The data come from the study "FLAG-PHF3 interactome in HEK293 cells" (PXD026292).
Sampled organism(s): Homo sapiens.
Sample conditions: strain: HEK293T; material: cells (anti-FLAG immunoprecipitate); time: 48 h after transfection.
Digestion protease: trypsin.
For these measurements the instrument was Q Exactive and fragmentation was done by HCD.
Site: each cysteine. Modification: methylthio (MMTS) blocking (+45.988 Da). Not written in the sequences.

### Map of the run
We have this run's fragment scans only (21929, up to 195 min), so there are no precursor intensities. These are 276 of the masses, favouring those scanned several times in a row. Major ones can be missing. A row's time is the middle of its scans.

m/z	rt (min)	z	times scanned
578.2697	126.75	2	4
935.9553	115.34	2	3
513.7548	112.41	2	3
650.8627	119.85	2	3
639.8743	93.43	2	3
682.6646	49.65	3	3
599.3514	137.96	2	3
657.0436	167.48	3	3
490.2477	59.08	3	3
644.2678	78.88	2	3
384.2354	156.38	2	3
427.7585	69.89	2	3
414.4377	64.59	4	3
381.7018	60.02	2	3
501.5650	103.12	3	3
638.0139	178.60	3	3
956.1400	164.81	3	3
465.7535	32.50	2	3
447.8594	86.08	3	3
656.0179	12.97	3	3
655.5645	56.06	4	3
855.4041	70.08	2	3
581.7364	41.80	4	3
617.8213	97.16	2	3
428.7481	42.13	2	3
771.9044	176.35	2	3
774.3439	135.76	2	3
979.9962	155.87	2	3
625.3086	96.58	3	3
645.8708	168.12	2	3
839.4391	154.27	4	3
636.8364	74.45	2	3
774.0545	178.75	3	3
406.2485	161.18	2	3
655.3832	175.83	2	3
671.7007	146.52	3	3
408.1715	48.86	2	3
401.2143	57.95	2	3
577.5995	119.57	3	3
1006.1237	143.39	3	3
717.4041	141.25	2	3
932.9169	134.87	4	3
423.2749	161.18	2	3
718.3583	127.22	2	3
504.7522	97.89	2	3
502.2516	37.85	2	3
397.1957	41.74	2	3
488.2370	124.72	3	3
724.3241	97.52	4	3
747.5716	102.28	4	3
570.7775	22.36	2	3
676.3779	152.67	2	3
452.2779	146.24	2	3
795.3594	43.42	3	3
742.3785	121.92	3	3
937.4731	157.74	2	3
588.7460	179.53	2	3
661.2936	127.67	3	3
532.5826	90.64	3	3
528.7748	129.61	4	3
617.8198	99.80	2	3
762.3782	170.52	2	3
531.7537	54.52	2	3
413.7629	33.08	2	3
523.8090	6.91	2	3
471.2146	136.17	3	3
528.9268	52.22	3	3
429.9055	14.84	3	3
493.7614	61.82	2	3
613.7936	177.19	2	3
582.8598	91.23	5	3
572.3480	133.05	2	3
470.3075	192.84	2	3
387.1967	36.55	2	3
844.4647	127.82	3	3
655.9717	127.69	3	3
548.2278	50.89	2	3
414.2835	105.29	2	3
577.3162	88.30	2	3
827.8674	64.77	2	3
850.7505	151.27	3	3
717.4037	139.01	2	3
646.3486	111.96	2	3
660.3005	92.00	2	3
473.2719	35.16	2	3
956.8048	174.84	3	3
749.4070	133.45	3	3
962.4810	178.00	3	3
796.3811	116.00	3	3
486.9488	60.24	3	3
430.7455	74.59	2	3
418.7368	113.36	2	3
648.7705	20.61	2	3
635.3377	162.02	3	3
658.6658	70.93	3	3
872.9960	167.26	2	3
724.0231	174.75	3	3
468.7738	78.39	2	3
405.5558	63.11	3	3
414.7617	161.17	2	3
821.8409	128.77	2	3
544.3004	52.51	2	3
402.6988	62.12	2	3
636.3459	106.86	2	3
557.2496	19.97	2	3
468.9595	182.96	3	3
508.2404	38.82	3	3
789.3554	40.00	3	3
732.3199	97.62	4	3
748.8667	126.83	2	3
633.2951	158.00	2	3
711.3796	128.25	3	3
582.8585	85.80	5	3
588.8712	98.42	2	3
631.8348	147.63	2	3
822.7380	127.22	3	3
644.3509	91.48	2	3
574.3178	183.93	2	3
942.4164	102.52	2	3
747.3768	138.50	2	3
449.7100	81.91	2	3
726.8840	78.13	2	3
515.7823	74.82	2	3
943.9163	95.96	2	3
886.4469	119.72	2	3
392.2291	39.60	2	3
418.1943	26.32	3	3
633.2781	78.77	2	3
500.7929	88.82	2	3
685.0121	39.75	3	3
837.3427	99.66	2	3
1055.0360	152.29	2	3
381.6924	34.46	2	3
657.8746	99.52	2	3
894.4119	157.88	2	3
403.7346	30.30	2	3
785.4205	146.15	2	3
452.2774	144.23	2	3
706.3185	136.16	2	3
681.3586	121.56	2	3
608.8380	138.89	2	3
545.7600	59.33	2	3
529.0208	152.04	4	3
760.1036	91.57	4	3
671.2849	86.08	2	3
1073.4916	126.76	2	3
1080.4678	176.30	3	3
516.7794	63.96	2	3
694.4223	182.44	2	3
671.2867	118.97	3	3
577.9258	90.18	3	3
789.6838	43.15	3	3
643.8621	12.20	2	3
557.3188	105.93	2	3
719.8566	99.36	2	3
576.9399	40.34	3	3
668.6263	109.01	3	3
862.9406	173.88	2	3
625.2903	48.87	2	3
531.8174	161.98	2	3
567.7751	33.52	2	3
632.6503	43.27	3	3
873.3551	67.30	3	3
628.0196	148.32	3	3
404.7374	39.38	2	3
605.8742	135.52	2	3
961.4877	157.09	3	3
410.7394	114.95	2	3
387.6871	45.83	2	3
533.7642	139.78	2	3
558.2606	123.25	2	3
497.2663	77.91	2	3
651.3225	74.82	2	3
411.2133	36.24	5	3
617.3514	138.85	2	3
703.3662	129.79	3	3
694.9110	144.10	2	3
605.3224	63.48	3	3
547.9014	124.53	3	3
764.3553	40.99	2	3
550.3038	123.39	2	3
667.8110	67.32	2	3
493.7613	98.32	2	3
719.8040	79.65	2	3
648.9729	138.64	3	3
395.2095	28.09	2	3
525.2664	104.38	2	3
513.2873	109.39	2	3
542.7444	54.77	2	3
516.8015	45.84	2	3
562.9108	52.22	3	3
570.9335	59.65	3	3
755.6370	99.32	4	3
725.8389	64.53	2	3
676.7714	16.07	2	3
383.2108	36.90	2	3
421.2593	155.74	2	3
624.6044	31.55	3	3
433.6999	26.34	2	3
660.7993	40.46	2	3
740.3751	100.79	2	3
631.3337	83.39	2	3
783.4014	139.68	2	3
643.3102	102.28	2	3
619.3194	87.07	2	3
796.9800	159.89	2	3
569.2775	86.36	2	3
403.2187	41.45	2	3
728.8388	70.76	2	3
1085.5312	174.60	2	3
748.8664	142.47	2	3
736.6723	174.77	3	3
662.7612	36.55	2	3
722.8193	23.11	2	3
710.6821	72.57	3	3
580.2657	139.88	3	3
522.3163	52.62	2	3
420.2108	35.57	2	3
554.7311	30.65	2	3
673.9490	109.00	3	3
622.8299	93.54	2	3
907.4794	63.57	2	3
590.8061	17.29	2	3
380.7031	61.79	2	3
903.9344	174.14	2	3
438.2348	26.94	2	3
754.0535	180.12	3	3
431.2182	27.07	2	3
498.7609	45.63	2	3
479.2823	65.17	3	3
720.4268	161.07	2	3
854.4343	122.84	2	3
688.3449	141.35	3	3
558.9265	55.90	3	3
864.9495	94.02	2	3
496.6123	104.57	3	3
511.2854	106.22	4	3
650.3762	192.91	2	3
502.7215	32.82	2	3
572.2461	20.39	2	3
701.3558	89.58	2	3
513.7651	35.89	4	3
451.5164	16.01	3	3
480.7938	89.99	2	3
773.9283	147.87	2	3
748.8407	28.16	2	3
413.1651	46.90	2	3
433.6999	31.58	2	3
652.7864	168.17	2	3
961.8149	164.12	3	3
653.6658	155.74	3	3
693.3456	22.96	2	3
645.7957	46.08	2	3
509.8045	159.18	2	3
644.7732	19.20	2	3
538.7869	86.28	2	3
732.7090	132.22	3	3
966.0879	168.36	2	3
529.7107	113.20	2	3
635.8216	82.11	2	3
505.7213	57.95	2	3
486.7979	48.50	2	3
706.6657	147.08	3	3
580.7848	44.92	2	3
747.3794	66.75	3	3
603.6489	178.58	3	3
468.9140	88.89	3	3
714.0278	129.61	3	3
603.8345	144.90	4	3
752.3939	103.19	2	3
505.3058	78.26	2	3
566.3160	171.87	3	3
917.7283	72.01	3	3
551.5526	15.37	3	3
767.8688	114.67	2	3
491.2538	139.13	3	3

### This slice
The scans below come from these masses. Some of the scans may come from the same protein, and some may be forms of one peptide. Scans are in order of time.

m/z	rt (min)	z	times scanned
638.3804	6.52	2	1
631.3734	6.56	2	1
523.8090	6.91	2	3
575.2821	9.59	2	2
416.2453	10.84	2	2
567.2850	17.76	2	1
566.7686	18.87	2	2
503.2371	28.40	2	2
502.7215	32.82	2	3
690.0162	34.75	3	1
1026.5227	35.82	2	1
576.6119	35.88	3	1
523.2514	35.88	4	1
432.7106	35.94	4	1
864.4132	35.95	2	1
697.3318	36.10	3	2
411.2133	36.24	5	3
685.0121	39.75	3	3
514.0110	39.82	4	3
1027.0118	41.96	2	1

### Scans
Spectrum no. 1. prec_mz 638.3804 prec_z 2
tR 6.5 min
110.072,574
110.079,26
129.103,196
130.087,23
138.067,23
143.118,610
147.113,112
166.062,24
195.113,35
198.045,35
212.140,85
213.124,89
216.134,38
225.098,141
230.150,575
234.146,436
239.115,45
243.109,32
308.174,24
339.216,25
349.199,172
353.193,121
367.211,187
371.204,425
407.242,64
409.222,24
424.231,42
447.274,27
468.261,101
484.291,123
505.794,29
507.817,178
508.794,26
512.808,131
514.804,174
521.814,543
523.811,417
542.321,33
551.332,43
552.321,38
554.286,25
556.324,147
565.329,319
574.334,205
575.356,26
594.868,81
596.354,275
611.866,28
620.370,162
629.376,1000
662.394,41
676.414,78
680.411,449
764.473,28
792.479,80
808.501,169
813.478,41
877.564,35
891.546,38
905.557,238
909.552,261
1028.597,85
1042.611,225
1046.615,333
Annotated peaks:
| m/z | ion |
|---|---|
| 147.113 | y1+ +K |
| 234.146 | y2+ +S |
| 371.204 | y3+ +H |
| 484.291 | y4+ +I |
| 680.411 | y6+ +PV |
| 808.501 | y7+ +K |
| 909.552 | y8+ +T |
| 1046.615 | y9+ +H |
| 523.811 | y9++ |
| 594.868 | y10++ +K[+14.0157] |
| 230.150 | b2+ +SK[+14.0157] |
| 367.211 | b3+ +H |
| 468.261 | b4+ +T |
| 596.354 | b5+ +K |
| 792.479 | b7+ +PV |
| 905.557 | b8+ +I |
| 1042.611 | b9+ +H |
| 521.814 | b9++ |
| 565.329 | b10++ +S |
| 129.103 | y1-H2O+ |
| 130.087 | y1-NH3+ |
| 216.134 | y2-H2O+ |
| 353.193 | y3-H2O+ |
| 662.394 | y6-H2O+ |
| 891.546 | y8-H2O+ |
| 1028.597 | y9-H2O+ |
| 514.804 | y9-H2O++ |
| 212.140 | b2-H2O+ |
| 213.124 | b2-NH3+ |
| 349.199 | b3-H2O+ |
| 512.808 | b9-H2O++ |
| 556.324 | b10-H2O++ |
| 339.216 | a3+ |
| 877.564 | a8+ |
| 629.376 | precursor-H2O++ |
| 225.098 | internal HS |
| 239.115 | internal HT |
| 447.274 | internal PVIH |
| 110.072 | Imm-H |
Possible peptides: {"SK[+14.0157]HTKPVIHSK": 0.90}

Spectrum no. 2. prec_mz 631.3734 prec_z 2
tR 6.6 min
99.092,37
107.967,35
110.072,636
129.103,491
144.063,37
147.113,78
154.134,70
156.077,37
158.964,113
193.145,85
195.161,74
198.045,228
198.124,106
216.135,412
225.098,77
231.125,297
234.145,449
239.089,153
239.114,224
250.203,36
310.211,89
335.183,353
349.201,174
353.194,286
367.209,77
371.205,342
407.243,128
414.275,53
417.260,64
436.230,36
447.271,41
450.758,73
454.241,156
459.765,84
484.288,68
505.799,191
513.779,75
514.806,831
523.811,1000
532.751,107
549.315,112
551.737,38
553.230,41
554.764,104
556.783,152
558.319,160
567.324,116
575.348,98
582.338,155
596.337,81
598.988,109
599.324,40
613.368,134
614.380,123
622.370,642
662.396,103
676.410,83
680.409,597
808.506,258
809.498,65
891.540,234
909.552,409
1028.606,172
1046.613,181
Compared with scan 1, the neutral mass is about 14.01 Da lighter. Recurring here: scan 1's y2+, y3+, y4+, y6+, y7+, y8+, y9+ and y9++. Shifted by that mass: that scan's b2+ to 216.135, b3+ to 353.194, b4+ to 454.241, b5+ to 582.338, b8+ to 891.540.
Annotated peaks:
| m/z | ion |
|---|---|
| 147.113 | y1+ +K |
| 234.145 | y2+ +S |
| 371.205 | y3+ +H |
| 484.288 | y4+ +I |
| 680.409 | y6+ +PV |
| 808.506 | y7+ +K |
| 909.552 | y8+ +T |
| 1046.613 | y9+ +H |
| 523.811 | y9++ |
| 216.135 | b2+ +SK |
| 353.194 | b3+ +H |
| 454.241 | b4+ +T |
| 582.338 | b5+ +K |
| 891.540 | b8+ +PVI |
| 1028.606 | b9+ +H |
| 514.806 | b9++ |
| 558.319 | b10++ +S |
| 129.103 | y1-H2O+ |
| 662.396 | y6-H2O+ |
| 198.124 | b2-H2O+ |
| 335.183 | b3-H2O+ |
| 436.230 | b4-H2O+ |
| 505.799 | b9-H2O++ |
| 549.315 | b10-H2O++ |
| 622.370 | precursor-H2O++ |
| 225.098 | internal HS |
| 239.114 | internal HT |
| 310.211 | internal PVI |
| 349.201 | internal KHT-H2O |
| 367.209 | internal KHT |
| 447.271 | internal PVIH |
| 110.072 | Imm-H |
Possible peptides: {"SKHTKPVIHSK": 0.99}

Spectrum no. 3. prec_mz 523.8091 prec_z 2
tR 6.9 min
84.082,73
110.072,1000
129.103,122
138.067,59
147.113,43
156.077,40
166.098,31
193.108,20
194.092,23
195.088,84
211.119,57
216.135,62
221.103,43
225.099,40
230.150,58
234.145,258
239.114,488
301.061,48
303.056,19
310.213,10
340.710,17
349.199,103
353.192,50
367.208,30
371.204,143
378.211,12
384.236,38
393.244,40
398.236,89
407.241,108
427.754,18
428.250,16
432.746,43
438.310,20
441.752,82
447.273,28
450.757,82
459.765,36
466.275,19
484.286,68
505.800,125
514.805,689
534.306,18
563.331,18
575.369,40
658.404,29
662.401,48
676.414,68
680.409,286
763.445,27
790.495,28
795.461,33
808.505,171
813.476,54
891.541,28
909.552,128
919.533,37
Compared with scan 2, the neutral mass is about 215.13 Da lighter. Shared peaks include that scan's y1+, y2+, y3+, y4+, y6+, y7+ and y8+. Moved by the same mass, divided by the ion's charge: scan 2's b4+ to 239.114 (b2+ here), b5+ to 367.208 (b3+ here), b8+ to 676.414 (b6+ here), b9+ to 813.476 (b7+ here), b9++ to 407.241 (b7++ here).
Annotated peaks:
| m/z | ion |
|---|---|
| 147.113 | y1+ +K |
| 234.145 | y2+ +S |
| 371.204 | y3+ +H |
| 484.286 | y4+ +I |
| 680.409 | y6+ +PV |
| 340.710 | y6++ |
| 808.505 | y7+ +K |
| 909.552 | y8+ +T |
| 239.114 | b2+ +HT |
| 367.208 | b3+ +K |
| 563.331 | b5+ +PV |
| 676.414 | b6+ +I |
| 813.476 | b7+ +H |
| 407.241 | b7++ |
| 450.757 | b8++ +S |
| 129.103 | y1-H2O+ |
| 216.135 | y2-H2O+ |
| 353.192 | y3-H2O+ |
| 466.275 | y4-H2O+ |
| 662.401 | y6-H2O+ |
| 790.495 | y7-H2O+ |
| 891.541 | y8-H2O+ |
| 221.103 | b2-H2O+ |
| 349.199 | b3-H2O+ |
| 658.404 | b6-H2O+ |
| 795.461 | b7-H2O+ |
| 398.236 | b7-H2O++ |
| 441.752 | b8-H2O++ |
| 211.119 | a2+ |
| 514.805 | precursor-H2O++ |
| 225.099 | internal HS |
| 230.150 | internal TK |
| 310.213 | internal PVI |
| 438.310 | internal KPVI |
| 447.273 | internal PVIH |
| 534.306 | internal PVIHS |
| 84.082 | Imm-K-NH3 |
| 110.072 | Imm-H |
Possible peptides: {"HTKPVIHSK": 0.99}

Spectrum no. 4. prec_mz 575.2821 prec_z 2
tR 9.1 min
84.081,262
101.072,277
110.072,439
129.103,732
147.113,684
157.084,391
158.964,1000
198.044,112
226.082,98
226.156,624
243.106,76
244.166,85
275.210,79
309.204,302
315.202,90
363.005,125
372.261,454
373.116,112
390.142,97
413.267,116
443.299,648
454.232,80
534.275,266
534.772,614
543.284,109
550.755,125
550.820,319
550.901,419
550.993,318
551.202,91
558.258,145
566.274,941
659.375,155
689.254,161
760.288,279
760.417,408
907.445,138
Annotated peaks:
| m/z | ion |
|---|---|
| 147.113 | y1+ +K |
| 275.210 | y2+ +K |
| 372.261 | y3+ +P |
| 443.299 | y4+ +A |
| 659.375 | y6+ +TD |
| 760.417 | y7+ +T |
| 907.445 | y8+ +M[+15.9949] |
| 454.232 | y8++ |
| 243.106 | b2+ +QN |
| 390.142 | b3+ +M[+15.9949] |
| 129.103 | y1-H2O+ |
| 226.082 | b2-NH3+ |
| 373.116 | b3-NH3+ |
| 689.254 | b6-H2O+ |
| 760.288 | b7-H2O+ |
| 101.072 | a1+ |
| 543.284 | precursor-CH4SO++ |
| 566.274 | precursor-H2O++ |
| 226.156 | internal PK |
| 84.081 | Imm-K-NH3 |
Possible peptides: {"QNM[+15.9949]TTDAPKK": 0.99}

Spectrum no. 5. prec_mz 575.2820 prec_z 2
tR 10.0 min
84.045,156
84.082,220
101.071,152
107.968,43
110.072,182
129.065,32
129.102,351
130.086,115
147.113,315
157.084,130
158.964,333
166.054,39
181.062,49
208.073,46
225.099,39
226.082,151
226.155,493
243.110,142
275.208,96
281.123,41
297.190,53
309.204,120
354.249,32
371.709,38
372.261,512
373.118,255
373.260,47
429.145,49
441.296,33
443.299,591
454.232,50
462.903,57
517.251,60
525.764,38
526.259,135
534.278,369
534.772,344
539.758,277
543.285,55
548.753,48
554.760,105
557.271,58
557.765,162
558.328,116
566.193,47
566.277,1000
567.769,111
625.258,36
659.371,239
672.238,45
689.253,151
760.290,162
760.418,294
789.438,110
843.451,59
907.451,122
Same precursor as scan 4. Shared peaks include that scan's y1+, y2+, y3+, y4+, y6+, y7+, y8+ and y8++.
Annotated peaks:
| m/z | ion |
|---|---|
| 147.113 | y1+ +K |
| 275.208 | y2+ +K |
| 372.261 | y3+ +P |
| 443.299 | y4+ +A |
| 558.328 | y5+ +D |
| 659.371 | y6+ +T |
| 760.418 | y7+ +T |
| 907.451 | y8+ +M[+15.9949] |
| 454.232 | y8++ |
| 243.110 | b2+ +QN |
| 129.102 | y1-H2O+ |
| 130.086 | y1-NH3+ |
| 354.249 | y3-H2O+ |
| 371.709 | y7-H2O++ |
| 225.099 | b2-H2O+ |
| 226.082 | b2-NH3+ |
| 373.118 | b3-NH3+ |
| 689.253 | b6-H2O+ |
| 760.290 | b7-H2O+ |
| 101.071 | a1+ |
| 543.285 | precursor-CH4SO++ |
| 566.277 | precursor-H2O++ |
| 226.155 | internal PK |
| 297.190 | internal APK |
| 84.045 | Imm-Q-NH3 |
| 84.082 | Imm-K-NH3 |
Possible peptides: {"QNM[+15.9949]TTDAPKK": 0.99}

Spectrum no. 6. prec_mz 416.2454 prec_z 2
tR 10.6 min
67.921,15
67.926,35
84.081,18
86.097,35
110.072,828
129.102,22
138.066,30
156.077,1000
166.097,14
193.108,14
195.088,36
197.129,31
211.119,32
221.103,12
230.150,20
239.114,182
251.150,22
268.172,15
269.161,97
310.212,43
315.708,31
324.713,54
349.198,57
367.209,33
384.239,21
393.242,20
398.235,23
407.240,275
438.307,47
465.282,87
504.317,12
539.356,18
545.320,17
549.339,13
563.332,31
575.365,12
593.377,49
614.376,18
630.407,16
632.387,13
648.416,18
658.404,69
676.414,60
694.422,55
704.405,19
Relative to scan 3, this peptide measures about 215.13 Da lighter. The peaks in common include that scan's b2+, b3+, b5+ and b6+. Moved by the same mass: that scan's y3+ to 156.077 (y1+ here), y4+ to 269.161 (y2+ here), y6+ to 465.282 (y4+ here), y7+ to 593.377 (y5+ here), y8+ to 694.422 (y6+ here).
Annotated peaks:
| m/z | ion |
|---|---|
| 156.077 | y1+ +H |
| 269.161 | y2+ +I |
| 465.282 | y4+ +PV |
| 593.377 | y5+ +K |
| 694.422 | y6+ +T |
| 239.114 | b2+ +HT |
| 367.209 | b3+ +K |
| 563.332 | b5+ +PV |
| 676.414 | b6+ +I |
| 138.066 | y1-H2O+ |
| 251.150 | y2-H2O+ |
| 221.103 | b2-H2O+ |
| 349.198 | b3-H2O+ |
| 545.320 | b5-H2O+ |
| 658.404 | b6-H2O+ |
| 211.119 | a2+ |
| 648.416 | a6+ |
| 407.240 | precursor-H2O++ |
| 197.129 | internal PV |
| 230.150 | internal TK |
| 310.212 | internal PVI |
| 438.307 | internal KPVI |
| 84.081 | Imm-K-NH3 |
| 86.097 | Imm-L/I |
| 110.072 | Imm-H |
Possible peptides: {"HTKPVIH": 0.98}

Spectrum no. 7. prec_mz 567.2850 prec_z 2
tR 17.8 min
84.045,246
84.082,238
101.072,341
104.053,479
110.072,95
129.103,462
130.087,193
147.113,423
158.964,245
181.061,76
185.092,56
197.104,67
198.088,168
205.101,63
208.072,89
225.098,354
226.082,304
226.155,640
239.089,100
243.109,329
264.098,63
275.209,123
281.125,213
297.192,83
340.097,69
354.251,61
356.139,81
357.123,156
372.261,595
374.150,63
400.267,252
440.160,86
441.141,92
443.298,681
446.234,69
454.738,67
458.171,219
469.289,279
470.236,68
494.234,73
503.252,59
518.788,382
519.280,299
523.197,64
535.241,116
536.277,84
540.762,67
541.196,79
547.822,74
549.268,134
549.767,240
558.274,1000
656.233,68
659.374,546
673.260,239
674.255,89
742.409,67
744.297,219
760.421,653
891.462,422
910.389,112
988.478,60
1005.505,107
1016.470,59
Compared with scan 5, this peptide measures about 15.99 Da lighter. The peaks in common include scan 5's b2+, y1+, y2+, y3+, y4+, y6+ and y7+. Moved by the same mass, divided by the ion's charge: that scan's y8+ to 891.462, y8++ to 446.234.
Annotated peaks:
| m/z | ion |
|---|---|
| 147.113 | y1+ +K |
| 275.209 | y2+ +K |
| 372.261 | y3+ +P |
| 443.298 | y4+ +A |
| 659.374 | y6+ +TD |
| 760.421 | y7+ +T |
| 891.462 | y8+ +M |
| 446.234 | y8++ |
| 1005.505 | y9+ +N |
| 503.252 | y9++ |
| 243.109 | b2+ +QN |
| 374.150 | b3+ +M |
| 494.234 | b9++ |
| 129.103 | y1-H2O+ |
| 130.087 | y1-NH3+ |
| 354.251 | y3-H2O+ |
| 742.409 | y7-H2O+ |
| 988.478 | y9-NH3+ |
| 225.098 | b2-H2O+ |
| 226.082 | b2-NH3+ |
| 356.139 | b3-H2O+ |
| 357.123 | b3-NH3+ |
| 458.171 | b4-NH3+ |
| 673.260 | b6-H2O+ |
| 744.297 | b7-H2O+ |
| 101.072 | a1+ |
| 558.274 | precursor-H2O++ |
| 226.155 | internal PK |
| 297.192 | internal APK |
| 84.045 | Imm-Q-NH3 |
| 84.082 | Imm-K-NH3 |
| 104.053 | Imm-M |
Possible peptides: {"QNMTTDAPKK": 0.99}

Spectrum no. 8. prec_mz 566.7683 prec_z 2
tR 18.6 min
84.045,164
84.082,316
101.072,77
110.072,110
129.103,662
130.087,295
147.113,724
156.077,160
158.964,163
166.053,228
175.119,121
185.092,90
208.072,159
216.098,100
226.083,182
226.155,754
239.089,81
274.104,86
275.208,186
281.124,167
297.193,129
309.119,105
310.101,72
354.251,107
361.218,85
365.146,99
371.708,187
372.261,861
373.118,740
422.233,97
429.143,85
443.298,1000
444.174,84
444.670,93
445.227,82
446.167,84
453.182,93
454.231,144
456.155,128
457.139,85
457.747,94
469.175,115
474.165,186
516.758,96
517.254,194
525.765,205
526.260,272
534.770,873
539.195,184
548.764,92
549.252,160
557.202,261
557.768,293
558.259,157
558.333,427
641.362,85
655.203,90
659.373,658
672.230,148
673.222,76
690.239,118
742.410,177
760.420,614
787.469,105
Against scan 5, the neutral mass is about 17.03 Da lighter. Recurring here: scan 5's y1+, y2+, y3+, y4+, y6+, y7+ and y8++. Moved by the same mass: that scan's b2+ to 226.083.
Annotated peaks:
| m/z | ion |
|---|---|
| 147.113 | y1+ +K |
| 275.208 | y2+ +K |
| 372.261 | y3+ +P |
| 443.298 | y4+ +A |
| 659.373 | y6+ +TD |
| 760.420 | y7+ +T |
| 454.231 | y8++ +M[+15.9949] |
| 226.083 | b2+ +[-17.0265]-QN |
| 373.118 | b3+ +M[+15.9949] |
| 474.165 | b4+ +T |
| 690.239 | b6+ +TD |
| 129.103 | y1-H2O+ |
| 130.087 | y1-NH3+ |
| 354.251 | y3-H2O+ |
| 641.362 | y6-H2O+ |
| 742.410 | y7-H2O+ |
| 371.708 | y7-H2O++ |
| 422.233 | y8-CH4SO++ |
| 445.227 | y8-H2O++ |
| 208.072 | b2-H2O+ |
| 309.119 | b3-CH4SO+ |
| 456.155 | b4-H2O+ |
| 457.139 | b4-NH3+ |
| 557.202 | b5-H2O+ |
| 672.230 | b6-H2O+ |
| 84.045 | a1+ |
| 534.770 | precursor-CH4SO++ |
| 557.768 | precursor-H2O++ |
| 558.259 | precursor-NH3++ |
| 226.155 | internal PK |
| 297.193 | internal APK |
| 84.082 | Imm-K-NH3 |
| 101.072 | Imm-Q |
Possible peptides: {"[-17.0265]-QNM[+15.9949]TTDAPKK": 0.99}

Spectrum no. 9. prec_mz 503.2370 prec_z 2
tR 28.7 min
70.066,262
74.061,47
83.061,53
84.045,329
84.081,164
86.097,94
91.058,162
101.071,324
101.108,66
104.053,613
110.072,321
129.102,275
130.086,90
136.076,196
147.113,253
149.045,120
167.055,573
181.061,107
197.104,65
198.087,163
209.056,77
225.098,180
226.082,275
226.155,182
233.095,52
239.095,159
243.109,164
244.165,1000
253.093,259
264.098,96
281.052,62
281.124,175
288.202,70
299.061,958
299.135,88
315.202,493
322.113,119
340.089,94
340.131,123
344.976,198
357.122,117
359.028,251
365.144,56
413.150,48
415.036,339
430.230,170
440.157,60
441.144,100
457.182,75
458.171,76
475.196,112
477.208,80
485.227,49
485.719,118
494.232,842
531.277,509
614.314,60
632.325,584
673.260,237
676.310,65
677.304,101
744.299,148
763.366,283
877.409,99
Compared with scan 7, the neutral mass is about 128.10 Da lighter. Shared peaks include scan 7's b2+ and y1+. Shifted by that mass: that scan's y3+ to 244.165 (y2+ here), y4+ to 315.202 (y3+ here), y6+ to 531.277 (y5+ here), y7+ to 632.325 (y6+ here), y8+ to 763.366 (y7+ here).
Annotated peaks:
| m/z | ion |
|---|---|
| 147.113 | y1+ +K |
| 244.165 | y2+ +P |
| 315.202 | y3+ +A |
| 430.230 | y4+ +D |
| 531.277 | y5+ +T |
| 632.325 | y6+ +T |
| 763.366 | y7+ +M |
| 877.409 | y8+ +N |
| 243.109 | b2+ +QN |
| 475.196 | b4+ +MT |
| 129.102 | y1-H2O+ |
| 130.086 | y1-NH3+ |
| 226.155 | y2-H2O+ |
| 614.314 | y6-H2O+ |
| 225.098 | b2-H2O+ |
| 226.082 | b2-NH3+ |
| 357.122 | b3-NH3+ |
| 457.182 | b4-H2O+ |
| 458.171 | b4-NH3+ |
| 673.260 | b6-H2O+ |
| 744.299 | b7-H2O+ |
| 101.071 | a1+ |
| 494.232 | precursor-H2O++ |
| 233.095 | internal MT |
| 70.066 | Imm-P |
| 74.061 | Imm-T |
| 84.045 | Imm-Q-NH3 |
| 84.081 | Imm-K-NH3 |
| 101.108 | Imm-K |
| 104.053 | Imm-M |
Possible peptides: {"QNMTTDAPK": 0.99}

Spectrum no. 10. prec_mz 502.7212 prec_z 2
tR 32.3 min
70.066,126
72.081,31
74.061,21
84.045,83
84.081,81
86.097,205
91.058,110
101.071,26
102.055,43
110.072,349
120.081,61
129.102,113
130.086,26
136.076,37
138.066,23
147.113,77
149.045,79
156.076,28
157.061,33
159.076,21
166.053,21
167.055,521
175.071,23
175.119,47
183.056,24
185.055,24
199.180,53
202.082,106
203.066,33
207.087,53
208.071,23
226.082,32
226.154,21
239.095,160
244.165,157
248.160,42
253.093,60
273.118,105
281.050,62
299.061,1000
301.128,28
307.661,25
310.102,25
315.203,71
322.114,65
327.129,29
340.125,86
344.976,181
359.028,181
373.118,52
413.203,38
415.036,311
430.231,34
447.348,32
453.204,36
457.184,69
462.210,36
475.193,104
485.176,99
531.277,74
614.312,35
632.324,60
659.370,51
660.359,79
Against scan 8, this peptide measures about 128.09 Da lighter. Shared peaks include scan 8's b2+, b3+ and y1+. Shifted by that mass: scan 8's y3+ to 244.165 (y2+ here), y4+ to 315.203 (y3+ here), y6+ to 531.277 (y5+ here), y7+ to 632.324 (y6+ here).
Annotated peaks:
| m/z | ion |
|---|---|
| 147.113 | y1+ +K |
| 244.165 | y2+ +P |
| 315.203 | y3+ +A |
| 430.231 | y4+ +D |
| 531.277 | y5+ +T |
| 632.324 | y6+ +T |
| 226.082 | b2+ +[-17.0265]-QN |
| 373.118 | b3+ +M[+15.9949] |
| 129.102 | y1-H2O+ |
| 130.086 | y1-NH3+ |
| 226.154 | y2-H2O+ |
| 413.203 | y4-NH3+ |
| 614.312 | y6-H2O+ |
| 307.661 | y6-H2O++ |
| 208.071 | b2-H2O+ |
| 84.045 | a1+ |
| 70.066 | Imm-P |
| 74.061 | Imm-T |
| 84.081 | Imm-K-NH3 |
| 101.071 | Imm-Q |
Possible peptides: {"[-17.0265]-QNM[+15.9949]TTDAPK": 0.99}

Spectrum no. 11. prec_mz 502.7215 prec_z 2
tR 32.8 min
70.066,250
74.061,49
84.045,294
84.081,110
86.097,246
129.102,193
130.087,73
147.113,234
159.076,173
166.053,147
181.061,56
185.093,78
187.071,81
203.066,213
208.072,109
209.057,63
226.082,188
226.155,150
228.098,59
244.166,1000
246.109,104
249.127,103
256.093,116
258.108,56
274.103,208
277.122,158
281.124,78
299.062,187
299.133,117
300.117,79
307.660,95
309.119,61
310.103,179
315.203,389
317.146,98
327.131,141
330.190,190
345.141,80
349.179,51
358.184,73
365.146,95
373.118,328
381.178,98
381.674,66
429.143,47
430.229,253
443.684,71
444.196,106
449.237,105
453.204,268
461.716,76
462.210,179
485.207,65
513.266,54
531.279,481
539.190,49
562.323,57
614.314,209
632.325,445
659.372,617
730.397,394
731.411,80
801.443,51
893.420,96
Same precursor as scan 10. Recurring here: that scan's b2+, b3+, y1+, y2+, y3+, y4+, y5+ and y6+.
Annotated peaks:
| m/z | ion |
|---|---|
| 147.113 | y1+ +K |
| 244.166 | y2+ +P |
| 315.203 | y3+ +A |
| 430.229 | y4+ +D |
| 531.279 | y5+ +T |
| 632.325 | y6+ +T |
| 226.082 | b2+ +[-17.0265]-QN |
| 373.118 | b3+ +M[+15.9949] |
| 129.102 | y1-H2O+ |
| 130.087 | y1-NH3+ |
| 226.155 | y2-H2O+ |
| 513.266 | y5-H2O+ |
| 614.314 | y6-H2O+ |
| 307.660 | y6-H2O++ |
| 381.178 | y7-H2O++ |
| 381.674 | y7-NH3++ |
| 208.072 | b2-H2O+ |
| 209.057 | b2-NH3+ |
| 309.119 | b3-CH4SO+ |
| 84.045 | a1+ |
| 159.076 | internal DA-CO |
| 187.071 | internal DA |
| 70.066 | Imm-P |
| 74.061 | Imm-T |
| 84.081 | Imm-K-NH3 |
Possible peptides: {"[-17.0265]-QNM[+15.9949]TTDAPK": 0.99}

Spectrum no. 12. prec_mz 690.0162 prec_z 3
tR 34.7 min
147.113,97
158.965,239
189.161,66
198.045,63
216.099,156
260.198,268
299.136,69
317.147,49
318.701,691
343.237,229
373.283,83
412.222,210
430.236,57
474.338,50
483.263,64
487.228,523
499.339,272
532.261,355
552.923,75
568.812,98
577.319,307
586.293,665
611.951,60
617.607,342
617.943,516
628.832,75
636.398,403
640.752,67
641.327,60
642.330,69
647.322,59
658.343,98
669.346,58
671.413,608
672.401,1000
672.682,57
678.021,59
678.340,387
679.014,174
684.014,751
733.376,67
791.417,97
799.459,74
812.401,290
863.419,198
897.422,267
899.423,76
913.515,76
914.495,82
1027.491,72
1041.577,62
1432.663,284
Annotated peaks: no assignments
Possible peptides: no confident match

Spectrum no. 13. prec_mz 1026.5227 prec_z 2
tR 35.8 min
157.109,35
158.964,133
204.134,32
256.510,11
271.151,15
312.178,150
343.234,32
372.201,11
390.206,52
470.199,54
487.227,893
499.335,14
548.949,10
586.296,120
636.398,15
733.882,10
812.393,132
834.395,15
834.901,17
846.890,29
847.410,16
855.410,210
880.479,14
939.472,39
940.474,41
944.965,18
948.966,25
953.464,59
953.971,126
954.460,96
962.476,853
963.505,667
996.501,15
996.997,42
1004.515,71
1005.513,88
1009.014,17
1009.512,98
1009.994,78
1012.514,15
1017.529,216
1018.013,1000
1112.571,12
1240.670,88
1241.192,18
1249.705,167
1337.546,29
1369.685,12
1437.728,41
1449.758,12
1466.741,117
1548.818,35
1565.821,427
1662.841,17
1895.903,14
Annotated peaks:
| m/z | ion |
|---|---|
| 343.234 | y3+ +PVK |
| 499.335 | y4+ +R |
| 636.398 | y5+ +H |
| 1240.670 | y10+ |
| 1369.685 | y11+ +E |
| 1466.741 | y12+ +P |
| 733.882 | y12++ |
| 1565.821 | y13+ +V |
| 1895.903 | y16+ +NTD |
| 271.151 | b2+ +RN |
| 372.201 | b3+ +T |
| 487.227 | b4+ +D |
| 586.296 | b5+ +V |
| 812.393 | b7+ +PE |
| 855.410 | b14++ |
| 953.464 | b16++ +PV |
| 880.479 | y7-NH3+ |
| 1548.818 | y13-NH3+ |
| 1662.841 | y14-H2O+ |
| 939.472 | y16-H2O++ |
| 470.199 | b4-NH3+ |
| 846.890 | b14-NH3++ |
| 944.965 | b16-NH3++ |
| 1017.529 | precursor-H2O++ |
| 1018.013 | precursor-NH3++ |
| 953.971 | b16++ isotope |
Possible peptides: {"RNTDVPESQQNFHRPVK": 0.99}

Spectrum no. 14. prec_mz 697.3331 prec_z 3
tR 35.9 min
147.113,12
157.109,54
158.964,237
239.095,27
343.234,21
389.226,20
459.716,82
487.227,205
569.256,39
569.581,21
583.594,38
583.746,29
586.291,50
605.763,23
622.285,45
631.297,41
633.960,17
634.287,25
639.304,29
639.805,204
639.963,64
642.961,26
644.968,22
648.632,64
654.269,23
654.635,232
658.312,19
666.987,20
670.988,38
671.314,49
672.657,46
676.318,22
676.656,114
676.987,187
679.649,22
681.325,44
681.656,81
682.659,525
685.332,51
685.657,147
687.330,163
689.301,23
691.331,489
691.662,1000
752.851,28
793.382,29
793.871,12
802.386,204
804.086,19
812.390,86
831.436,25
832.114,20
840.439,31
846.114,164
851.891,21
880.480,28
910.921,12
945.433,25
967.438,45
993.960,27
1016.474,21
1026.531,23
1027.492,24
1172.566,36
Annotated peaks: no assignments
Possible peptides: none found

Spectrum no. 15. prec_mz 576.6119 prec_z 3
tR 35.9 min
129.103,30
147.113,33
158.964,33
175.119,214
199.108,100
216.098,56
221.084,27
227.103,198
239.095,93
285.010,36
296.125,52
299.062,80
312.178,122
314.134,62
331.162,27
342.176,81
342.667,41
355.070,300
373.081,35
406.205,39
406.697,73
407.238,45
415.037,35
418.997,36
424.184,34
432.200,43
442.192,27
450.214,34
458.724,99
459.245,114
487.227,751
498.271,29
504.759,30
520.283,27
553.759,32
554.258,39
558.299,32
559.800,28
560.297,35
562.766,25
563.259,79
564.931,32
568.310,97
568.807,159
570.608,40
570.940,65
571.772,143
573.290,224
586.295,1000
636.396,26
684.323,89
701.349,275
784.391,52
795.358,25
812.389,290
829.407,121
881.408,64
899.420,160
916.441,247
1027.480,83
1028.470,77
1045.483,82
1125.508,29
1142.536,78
Compared with scan 13, the neutral mass is about 324.22 Da lighter. Recurring here: scan 13's b4+, b5+ and b7+. Moved by the same mass: scan 13's y4+ to 175.119 (y1+ here), y5+ to 312.178 (y2+ here), y10+ to 916.441 (y7+ here), y11+ to 1045.483 (y8+ here), y12+ to 1142.536 (y9+ here).
Annotated peaks:
| m/z | ion |
|---|---|
| 175.119 | y1+ +R |
| 312.178 | y2+ +H |
| 459.245 | y3+ +F |
| 573.290 | y4+ +N |
| 701.349 | y5+ +Q |
| 829.407 | y6+ +Q |
| 916.441 | y7+ +S |
| 458.724 | y7++ |
| 1045.483 | y8+ +E |
| 1142.536 | y9+ +P |
| 571.772 | y9++ |
| 487.227 | b4+ |
| 586.295 | b5+ +V |
| 342.176 | b6++ +P |
| 812.389 | b7+ +E |
| 406.697 | b7++ |
| 899.420 | b8+ +S |
| 450.214 | b8++ |
| 1027.480 | b9+ +Q |
| 684.323 | y5-NH3+ |
| 342.667 | y5-NH3++ |
| 1125.508 | y9-NH3+ |
| 562.766 | y9-H2O++ |
| 563.259 | y9-NH3++ |
| 795.358 | b7-NH3+ |
| 881.408 | b8-H2O+ |
| 558.299 | a5+ |
| 784.391 | a7+ |
| 570.608 | precursor-H2O+++ |
| 570.940 | precursor-NH3+++ |
| 199.108 | internal PE-CO |
| 216.098 | internal NT |
| 227.103 | internal PE |
| 296.125 | internal PES-H2O |
| 314.134 | internal PES |
| 442.192 | internal PESQ |
Possible peptides: {"RNTDVPESQQNFHR": 0.99}

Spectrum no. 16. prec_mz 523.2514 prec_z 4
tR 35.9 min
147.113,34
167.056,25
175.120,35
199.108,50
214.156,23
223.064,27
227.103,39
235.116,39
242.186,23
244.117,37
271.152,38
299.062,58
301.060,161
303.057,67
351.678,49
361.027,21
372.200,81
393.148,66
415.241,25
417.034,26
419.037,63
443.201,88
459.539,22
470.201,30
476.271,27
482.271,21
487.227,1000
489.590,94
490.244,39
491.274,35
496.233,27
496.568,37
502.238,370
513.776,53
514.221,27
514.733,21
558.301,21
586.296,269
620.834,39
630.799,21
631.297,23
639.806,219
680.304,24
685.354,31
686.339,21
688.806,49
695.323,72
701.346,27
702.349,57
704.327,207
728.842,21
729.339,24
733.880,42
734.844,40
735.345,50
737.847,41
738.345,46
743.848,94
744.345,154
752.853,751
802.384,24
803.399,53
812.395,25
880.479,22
Annotated peaks:
| m/z | ion |
|---|---|
| 147.113 | y1+ +K |
| 620.834 | y10++ |
| 704.327 | y11++ +E[+37.9469] |
| 752.853 | y12++ +P |
| 502.238 | y12+++ |
| 802.384 | y13++ +V |
| 271.152 | b2+ +RN |
| 372.200 | b3+ +T |
| 487.227 | b4+ +D |
| 244.117 | b4++ |
| 586.296 | b5+ +V |
| 880.479 | y7-NH3+ |
| 695.323 | y11-H2O++ |
| 743.848 | y12-H2O++ |
| 744.345 | y12-NH3++ |
| 470.201 | b4-NH3+ |
| 558.301 | a5+ |
Possible peptides: {"RNTDVPESQQNFHRPVK plus a calcium ion in place of two protons (+37.947 Da), site not determined": 0.40}

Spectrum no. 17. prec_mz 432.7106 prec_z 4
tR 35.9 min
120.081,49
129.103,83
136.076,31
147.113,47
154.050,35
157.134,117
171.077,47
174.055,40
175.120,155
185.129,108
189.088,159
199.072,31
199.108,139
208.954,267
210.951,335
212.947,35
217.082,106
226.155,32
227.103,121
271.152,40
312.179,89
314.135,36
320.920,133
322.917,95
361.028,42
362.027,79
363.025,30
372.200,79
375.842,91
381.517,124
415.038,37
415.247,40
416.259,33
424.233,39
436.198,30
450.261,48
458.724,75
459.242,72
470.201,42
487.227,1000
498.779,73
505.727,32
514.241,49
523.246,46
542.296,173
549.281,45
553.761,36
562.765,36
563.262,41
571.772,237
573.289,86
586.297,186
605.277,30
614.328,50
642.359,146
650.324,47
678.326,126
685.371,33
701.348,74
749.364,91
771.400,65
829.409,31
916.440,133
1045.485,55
The same neutral mass as scan 15, in a different charge state and at about the same time. Recurring here: scan 15's y2+, y4+, y5+, y6+, y7+, y7++, y8+ and y9++.
Annotated peaks:
| m/z | ion |
|---|---|
| 175.120 | y1+ +R |
| 312.179 | y2+ +H |
| 573.289 | y4+ +NF |
| 701.348 | y5+ +Q |
| 829.409 | y6+ +Q |
| 916.440 | y7+ +S |
| 458.724 | y7++ |
| 1045.485 | y8+ +E |
| 523.246 | y8++ |
| 571.772 | y9++ +P |
| 381.517 | y9+++ |
| 271.152 | b2+ +RN |
| 372.200 | b3+ +T |
| 487.227 | b4+ +D |
| 586.297 | b5+ +V |
| 514.241 | b9++ |
| 562.765 | y9-H2O++ |
| 563.262 | y9-NH3++ |
| 470.201 | b4-NH3+ |
| 505.727 | b9-NH3++ |
| 189.088 | internal TD-CO |
| 199.072 | internal TD-H2O |
| 199.108 | internal PE-CO |
| 217.082 | internal TD |
| 227.103 | internal PE |
| 314.135 | internal PES |
| 120.081 | Imm-F |
Possible peptides: {"RNTDVPESQQNFHR": 0.99}

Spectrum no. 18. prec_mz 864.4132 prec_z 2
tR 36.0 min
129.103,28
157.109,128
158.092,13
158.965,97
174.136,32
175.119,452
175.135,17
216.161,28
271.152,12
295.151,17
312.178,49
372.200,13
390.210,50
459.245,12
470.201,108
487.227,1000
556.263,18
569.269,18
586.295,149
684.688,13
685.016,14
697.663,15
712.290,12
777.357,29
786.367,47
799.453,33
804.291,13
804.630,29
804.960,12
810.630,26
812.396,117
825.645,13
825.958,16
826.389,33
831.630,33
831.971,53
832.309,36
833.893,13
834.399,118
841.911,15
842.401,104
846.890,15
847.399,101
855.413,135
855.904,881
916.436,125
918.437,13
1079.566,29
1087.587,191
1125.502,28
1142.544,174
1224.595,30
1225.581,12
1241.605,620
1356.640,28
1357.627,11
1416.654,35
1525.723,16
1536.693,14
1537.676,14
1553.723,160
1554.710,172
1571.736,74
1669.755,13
The same neutral mass as scan 17, at another charge and at about the same time. Shared peaks include scan 17's b2+, b3+, b4+, b5+, y1+, y2+ and y7+.
Annotated peaks:
| m/z | ion |
|---|---|
| 175.119 | y1+ +R |
| 312.178 | y2+ +H |
| 459.245 | y3+ +F |
| 916.436 | y7+ |
| 1142.544 | y9+ +PE |
| 1241.605 | y10+ +V |
| 1356.640 | y11+ +D |
| 1571.736 | y13+ +NT |
| 786.367 | y13++ |
| 271.152 | b2+ +RN |
| 372.200 | b3+ +T |
| 487.227 | b4+ +D |
| 586.295 | b5+ +V |
| 812.396 | b7+ +PE |
| 1416.654 | b12+ |
| 1553.723 | b13+ +H |
| 777.357 | b13++ |
| 157.109 | y1-H2O+ |
| 158.092 | y1-NH3+ |
| 295.151 | y2-NH3+ |
| 556.263 | y4-NH3+ |
| 1125.502 | y9-NH3+ |
| 1224.595 | y10-NH3+ |
| 1554.710 | y13-NH3+ |
| 470.201 | b4-NH3+ |
| 569.269 | b5-NH3+ |
| 1536.693 | b13-NH3+ |
| 1525.723 | a13+ |
| 855.413 | precursor-H2O++ |
| 855.904 | precursor-NH3++ |
Possible peptides: {"RNTDVPESQQNFHR": 0.99}

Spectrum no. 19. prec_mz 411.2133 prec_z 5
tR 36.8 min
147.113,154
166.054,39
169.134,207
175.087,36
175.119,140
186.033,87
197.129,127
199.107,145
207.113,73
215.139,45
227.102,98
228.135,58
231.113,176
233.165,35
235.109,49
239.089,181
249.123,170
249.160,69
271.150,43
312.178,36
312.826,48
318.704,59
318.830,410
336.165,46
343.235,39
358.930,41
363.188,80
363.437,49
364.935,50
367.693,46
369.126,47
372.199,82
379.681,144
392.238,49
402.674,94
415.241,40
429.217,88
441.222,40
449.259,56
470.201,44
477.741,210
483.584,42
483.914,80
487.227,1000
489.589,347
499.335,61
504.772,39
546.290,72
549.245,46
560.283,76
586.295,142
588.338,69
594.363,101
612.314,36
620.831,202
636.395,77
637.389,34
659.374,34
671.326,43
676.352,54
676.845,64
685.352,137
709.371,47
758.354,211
The same neutral mass as scan 13, in a different charge state. Recurring here: that scan's b2+, b3+, b4+, b5+, y3+, y4+ and y5+.
Annotated peaks:
| m/z | ion |
|---|---|
| 147.113 | y1+ +K |
| 343.235 | y3+ +PV |
| 499.335 | y4+ +R |
| 636.395 | y5+ +H |
| 318.704 | y5++ |
| 392.238 | y6++ +F |
| 449.259 | y7++ +N |
| 620.831 | y10++ +SQQ |
| 685.352 | y11++ +E |
| 489.589 | y12+++ +P |
| 271.150 | b2+ +RN |
| 372.199 | b3+ +T |
| 487.227 | b4+ +D |
| 586.295 | b5+ +V |
| 504.772 | y8-NH3++ |
| 612.314 | y10-NH3++ |
| 676.352 | y11-H2O++ |
| 676.845 | y11-NH3++ |
| 470.201 | b4-NH3+ |
| 235.109 | b4-H2O++ |
| 169.134 | internal VP-CO |
| 197.129 | internal VP |
| 199.107 | internal PE-CO |
| 227.102 | internal PE |
Possible peptides: {"RNTDVPESQQNFHRPVK": 0.99}

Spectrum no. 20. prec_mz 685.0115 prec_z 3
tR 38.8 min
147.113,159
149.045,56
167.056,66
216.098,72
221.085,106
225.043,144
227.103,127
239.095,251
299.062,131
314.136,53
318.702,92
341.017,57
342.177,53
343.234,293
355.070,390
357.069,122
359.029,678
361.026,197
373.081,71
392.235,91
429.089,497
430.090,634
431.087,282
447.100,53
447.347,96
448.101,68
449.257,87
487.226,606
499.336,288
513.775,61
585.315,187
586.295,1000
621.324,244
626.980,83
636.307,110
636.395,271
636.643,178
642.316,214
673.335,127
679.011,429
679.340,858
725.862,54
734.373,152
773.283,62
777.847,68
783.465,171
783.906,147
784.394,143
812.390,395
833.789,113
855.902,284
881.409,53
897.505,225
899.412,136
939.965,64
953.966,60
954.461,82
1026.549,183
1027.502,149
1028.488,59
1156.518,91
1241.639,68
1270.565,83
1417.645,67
Against scan 13, this peptide measures about 0.98 Da heavier. The peaks in common include scan 13's b4+, b5+, b7+, y3+, y4+ and y5+. Shifted by that mass, divided by the ion's charge: that scan's b14++ to 855.902, b16++ to 953.966, y10+ to 1241.639, y12++ to 734.373.
Annotated peaks:
| m/z | ion |
|---|---|
| 147.113 | y1+ +K |
| 343.234 | y3+ +PV |
| 499.336 | y4+ +R |
| 636.395 | y5+ +H |
| 318.702 | y5++ |
| 783.465 | y6+ +F |
| 392.235 | y6++ |
| 897.505 | y7+ +N |
| 449.257 | y7++ |
| 1026.549 | y8+ +Q[+0.9840] |
| 513.775 | y8++ |
| 1241.639 | y10+ +SQ |
| 621.324 | y10++ |
| 734.373 | y12++ +PE |
| 783.906 | y13++ +V |
| 487.226 | b4+ |
| 586.295 | b5+ +V |
| 342.177 | b6++ +P |
| 812.390 | b7+ +E |
| 1156.518 | b10+ +SQQ[+0.9840] |
| 1270.565 | b11+ +N |
| 1417.645 | b12+ +F |
| 777.847 | b13++ +H |
| 855.902 | b14++ +R |
| 953.966 | b16++ +PV |
| 725.862 | y12-NH3++ |
| 939.965 | y16-H2O++ |
| 881.409 | b8-H2O+ |
| 784.394 | a7+ |
| 679.011 | precursor-H2O+++ |
| 679.340 | precursor-NH3+++ |
| 216.098 | internal NT |
| 227.103 | internal PE |
| 314.136 | internal PES |
| 954.461 | b16++ isotope |
Possible peptides: {"RNTDVPESQQ[+0.9840]NFHRPVK": 0.98}

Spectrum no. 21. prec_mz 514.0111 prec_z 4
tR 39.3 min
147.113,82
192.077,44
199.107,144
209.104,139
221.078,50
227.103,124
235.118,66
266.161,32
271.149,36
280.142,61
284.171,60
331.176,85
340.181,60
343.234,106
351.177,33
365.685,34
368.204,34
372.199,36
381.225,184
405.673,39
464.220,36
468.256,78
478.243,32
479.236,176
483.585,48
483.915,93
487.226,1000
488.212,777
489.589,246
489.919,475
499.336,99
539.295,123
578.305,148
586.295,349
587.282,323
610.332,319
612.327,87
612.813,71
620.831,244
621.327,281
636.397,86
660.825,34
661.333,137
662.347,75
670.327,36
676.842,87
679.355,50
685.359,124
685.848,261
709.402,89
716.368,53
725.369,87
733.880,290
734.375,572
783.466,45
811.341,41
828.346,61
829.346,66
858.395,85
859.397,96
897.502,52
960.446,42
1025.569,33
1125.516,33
Same neutral mass as scan 20, in a different charge state and at about the same time. A modification may sit on another residue here, which would move the fragments between the two sites. Shared peaks include that scan's y1+, y3+, y4+, y5+, y6+, y7+, y10++ and y12++.
Annotated peaks:
| m/z | ion |
|---|---|
| 147.113 | y1+ +K |
| 343.234 | y3+ +PV |
| 499.336 | y4+ +R |
| 636.397 | y5+ +H |
| 783.466 | y6+ +F |
| 897.502 | y7+ +N |
| 1025.569 | y8+ +Q |
| 621.327 | y10++ +SQ[+0.9840] |
| 685.848 | y11++ +E |
| 734.375 | y12++ +P |
| 489.919 | y12+++ |
| 271.149 | b2+ +RN |
| 372.199 | b3+ +T |
| 487.226 | b4+ +D |
| 586.295 | b5+ +V |
| 612.327 | y10-H2O++ |
| 612.813 | y10-NH3++ |
| 676.842 | y11-H2O++ |
| 725.369 | y12-H2O++ |
| 199.107 | internal PE-CO |
| 227.103 | internal PE |
Possible peptides: {"RNTDVPESQ[+0.9840]QNFHRPVK": 0.65, "RNTDVPESQQ[+0.9840]NFHRPVK": 0.10, "RN[+0.9840]TDVPESQQNFHRPVK": 0.10}
The site of the modification is ambiguous.

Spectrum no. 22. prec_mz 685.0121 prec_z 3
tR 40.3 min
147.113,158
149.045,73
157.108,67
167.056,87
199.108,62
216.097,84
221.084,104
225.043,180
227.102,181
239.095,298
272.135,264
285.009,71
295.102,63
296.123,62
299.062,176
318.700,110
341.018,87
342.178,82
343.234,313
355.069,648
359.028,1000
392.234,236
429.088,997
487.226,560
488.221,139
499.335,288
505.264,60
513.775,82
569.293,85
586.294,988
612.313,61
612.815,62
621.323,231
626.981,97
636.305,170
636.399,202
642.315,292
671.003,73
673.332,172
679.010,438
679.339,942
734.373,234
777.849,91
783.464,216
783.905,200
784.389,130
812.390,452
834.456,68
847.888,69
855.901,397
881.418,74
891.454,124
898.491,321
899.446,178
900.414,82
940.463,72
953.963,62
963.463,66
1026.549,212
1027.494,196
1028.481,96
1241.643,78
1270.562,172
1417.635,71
Same precursor as scan 20. A modification may sit on another residue here, which would move the fragments between the two sites. The peaks in common include that scan's y6+, y6++, y8+, y8++, y10+, y10++, y12++ and y13++.
Annotated peaks:
| m/z | ion |
|---|---|
| 147.113 | y1+ +K |
| 343.234 | y3+ +PV |
| 499.335 | y4+ +R |
| 636.399 | y5+ +H |
| 318.700 | y5++ |
| 783.464 | y6+ +F |
| 392.234 | y6++ |
| 898.491 | y7+ +N[+0.9840] |
| 1026.549 | y8+ +Q |
| 513.775 | y8++ |
| 1241.643 | y10+ +SQ |
| 621.323 | y10++ |
| 734.373 | y12++ +PE |
| 783.905 | y13++ +V |
| 487.226 | b4+ |
| 586.294 | b5+ +V |
| 342.178 | b6++ +P |
| 812.390 | b7+ +E |
| 1270.562 | b11+ |
| 1417.635 | b12+ +F |
| 777.849 | b13++ +H |
| 855.901 | b14++ +R |
| 953.963 | b16++ +PV |
| 505.264 | y8-NH3++ |
| 569.293 | y9-NH3++ |
| 612.313 | y10-H2O++ |
| 612.815 | y10-NH3++ |
| 881.418 | b8-H2O+ |
| 679.010 | precursor-H2O+++ |
| 679.339 | precursor-NH3+++ |
| 199.108 | internal PE-CO |
| 216.097 | internal NT |
| 227.102 | internal PE |
Possible peptides: {"RNTDVPESQQN[+0.9840]FHRPVK": 0.99}

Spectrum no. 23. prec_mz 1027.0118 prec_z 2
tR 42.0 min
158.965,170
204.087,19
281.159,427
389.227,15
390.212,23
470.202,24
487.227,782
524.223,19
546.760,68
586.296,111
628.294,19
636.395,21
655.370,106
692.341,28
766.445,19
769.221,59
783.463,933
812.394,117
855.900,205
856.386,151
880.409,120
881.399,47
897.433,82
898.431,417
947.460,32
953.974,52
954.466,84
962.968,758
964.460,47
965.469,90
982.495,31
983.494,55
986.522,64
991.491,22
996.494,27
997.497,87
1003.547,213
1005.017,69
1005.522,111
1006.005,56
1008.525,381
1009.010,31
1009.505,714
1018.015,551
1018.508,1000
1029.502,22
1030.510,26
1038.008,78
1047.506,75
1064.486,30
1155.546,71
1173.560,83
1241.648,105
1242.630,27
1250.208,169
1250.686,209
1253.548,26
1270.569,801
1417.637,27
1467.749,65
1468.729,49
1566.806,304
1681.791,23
The same neutral mass as scan 20, at another charge, but 3 min later. A modification may sit on another residue here, which would move the fragments between the two sites. Recurring here: that scan's b7+, b11+, b12+, b14++, b16++, y5+, y6+ and y10+.
Annotated peaks:
| m/z | ion |
|---|---|
| 636.395 | y5+ |
| 783.463 | y6+ +F |
| 1241.648 | y10+ |
| 1467.749 | y12+ +PE |
| 1566.806 | y13+ +V |
| 487.227 | b4+ |
| 586.296 | b5+ +V |
| 812.394 | b7+ +PE |
| 1155.546 | b10+ +SQQ |
| 1270.569 | b11+ +N[+0.9840] |
| 1417.637 | b12+ +F |
| 855.900 | b14++ +HR |
| 953.974 | b16++ +PV |
| 766.445 | y6-NH3+ |
| 470.202 | b4-NH3+ |
| 1253.548 | b11-NH3+ |
| 1018.015 | precursor-H2O++ |
| 1018.508 | precursor-NH3++ |
Possible peptides: {"RNTDVPESQQN[+0.9840]FHRPVK": 0.99}

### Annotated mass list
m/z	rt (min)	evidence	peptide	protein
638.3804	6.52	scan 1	SK[+14.0157]HTKPVIHSK	PHF3
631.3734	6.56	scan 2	SKHTKPVIHSK	PHF3
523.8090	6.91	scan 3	HTKPVIHSK	PHF3
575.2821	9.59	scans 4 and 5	QNM[+15.9949]TTDAPKK	PHF3
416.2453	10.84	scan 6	HTKPVIH	PHF3
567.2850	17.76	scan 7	QNMTTDAPKK	PHF3
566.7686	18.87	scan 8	[-17.0265]-QNM[+15.9949]TTDAPKK	PHF3
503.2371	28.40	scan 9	QNMTTDAPK	PHF3
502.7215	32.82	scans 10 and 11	[-17.0265]-QNM[+15.9949]TTDAPK	PHF3
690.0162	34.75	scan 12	unknown	-
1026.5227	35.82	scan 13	RNTDVPESQQNFHRPVK	PHF3
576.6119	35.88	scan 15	RNTDVPESQQNFHR	PHF3
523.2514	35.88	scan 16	RNTDVPESQQNFHRPVK with a calcium ion in place of two protons (+37.947 Da) (unlocalised) (only a guess)	PHF3, if the peptide is right
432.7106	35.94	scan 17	RNTDVPESQQNFHR	PHF3
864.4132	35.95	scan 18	RNTDVPESQQNFHR	PHF3
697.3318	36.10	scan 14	unknown	-
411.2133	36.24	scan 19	RNTDVPESQQNFHRPVK	PHF3
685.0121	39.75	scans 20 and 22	RNTDVPESQQN[+0.9840]FHRPVK	PHF3
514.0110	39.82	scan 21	RNTDVPESQ[+0.9840]QNFHRPVK (site uncertain)	PHF3
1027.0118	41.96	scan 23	RNTDVPESQQN[+0.9840]FHRPVK	PHF3

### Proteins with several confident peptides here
- Scans 1, 2, 3, 4, 5, 6, 7, 8, 9, 10, 11, 13, 15, 17, 18, 19, 20, 21, 22 and 23: 7 peptides of PHD finger protein 3 (PHF3, Q92576). These scans cover residues 488-508 and 530-546 of its 2039 residues. Scan 16 may belong here too.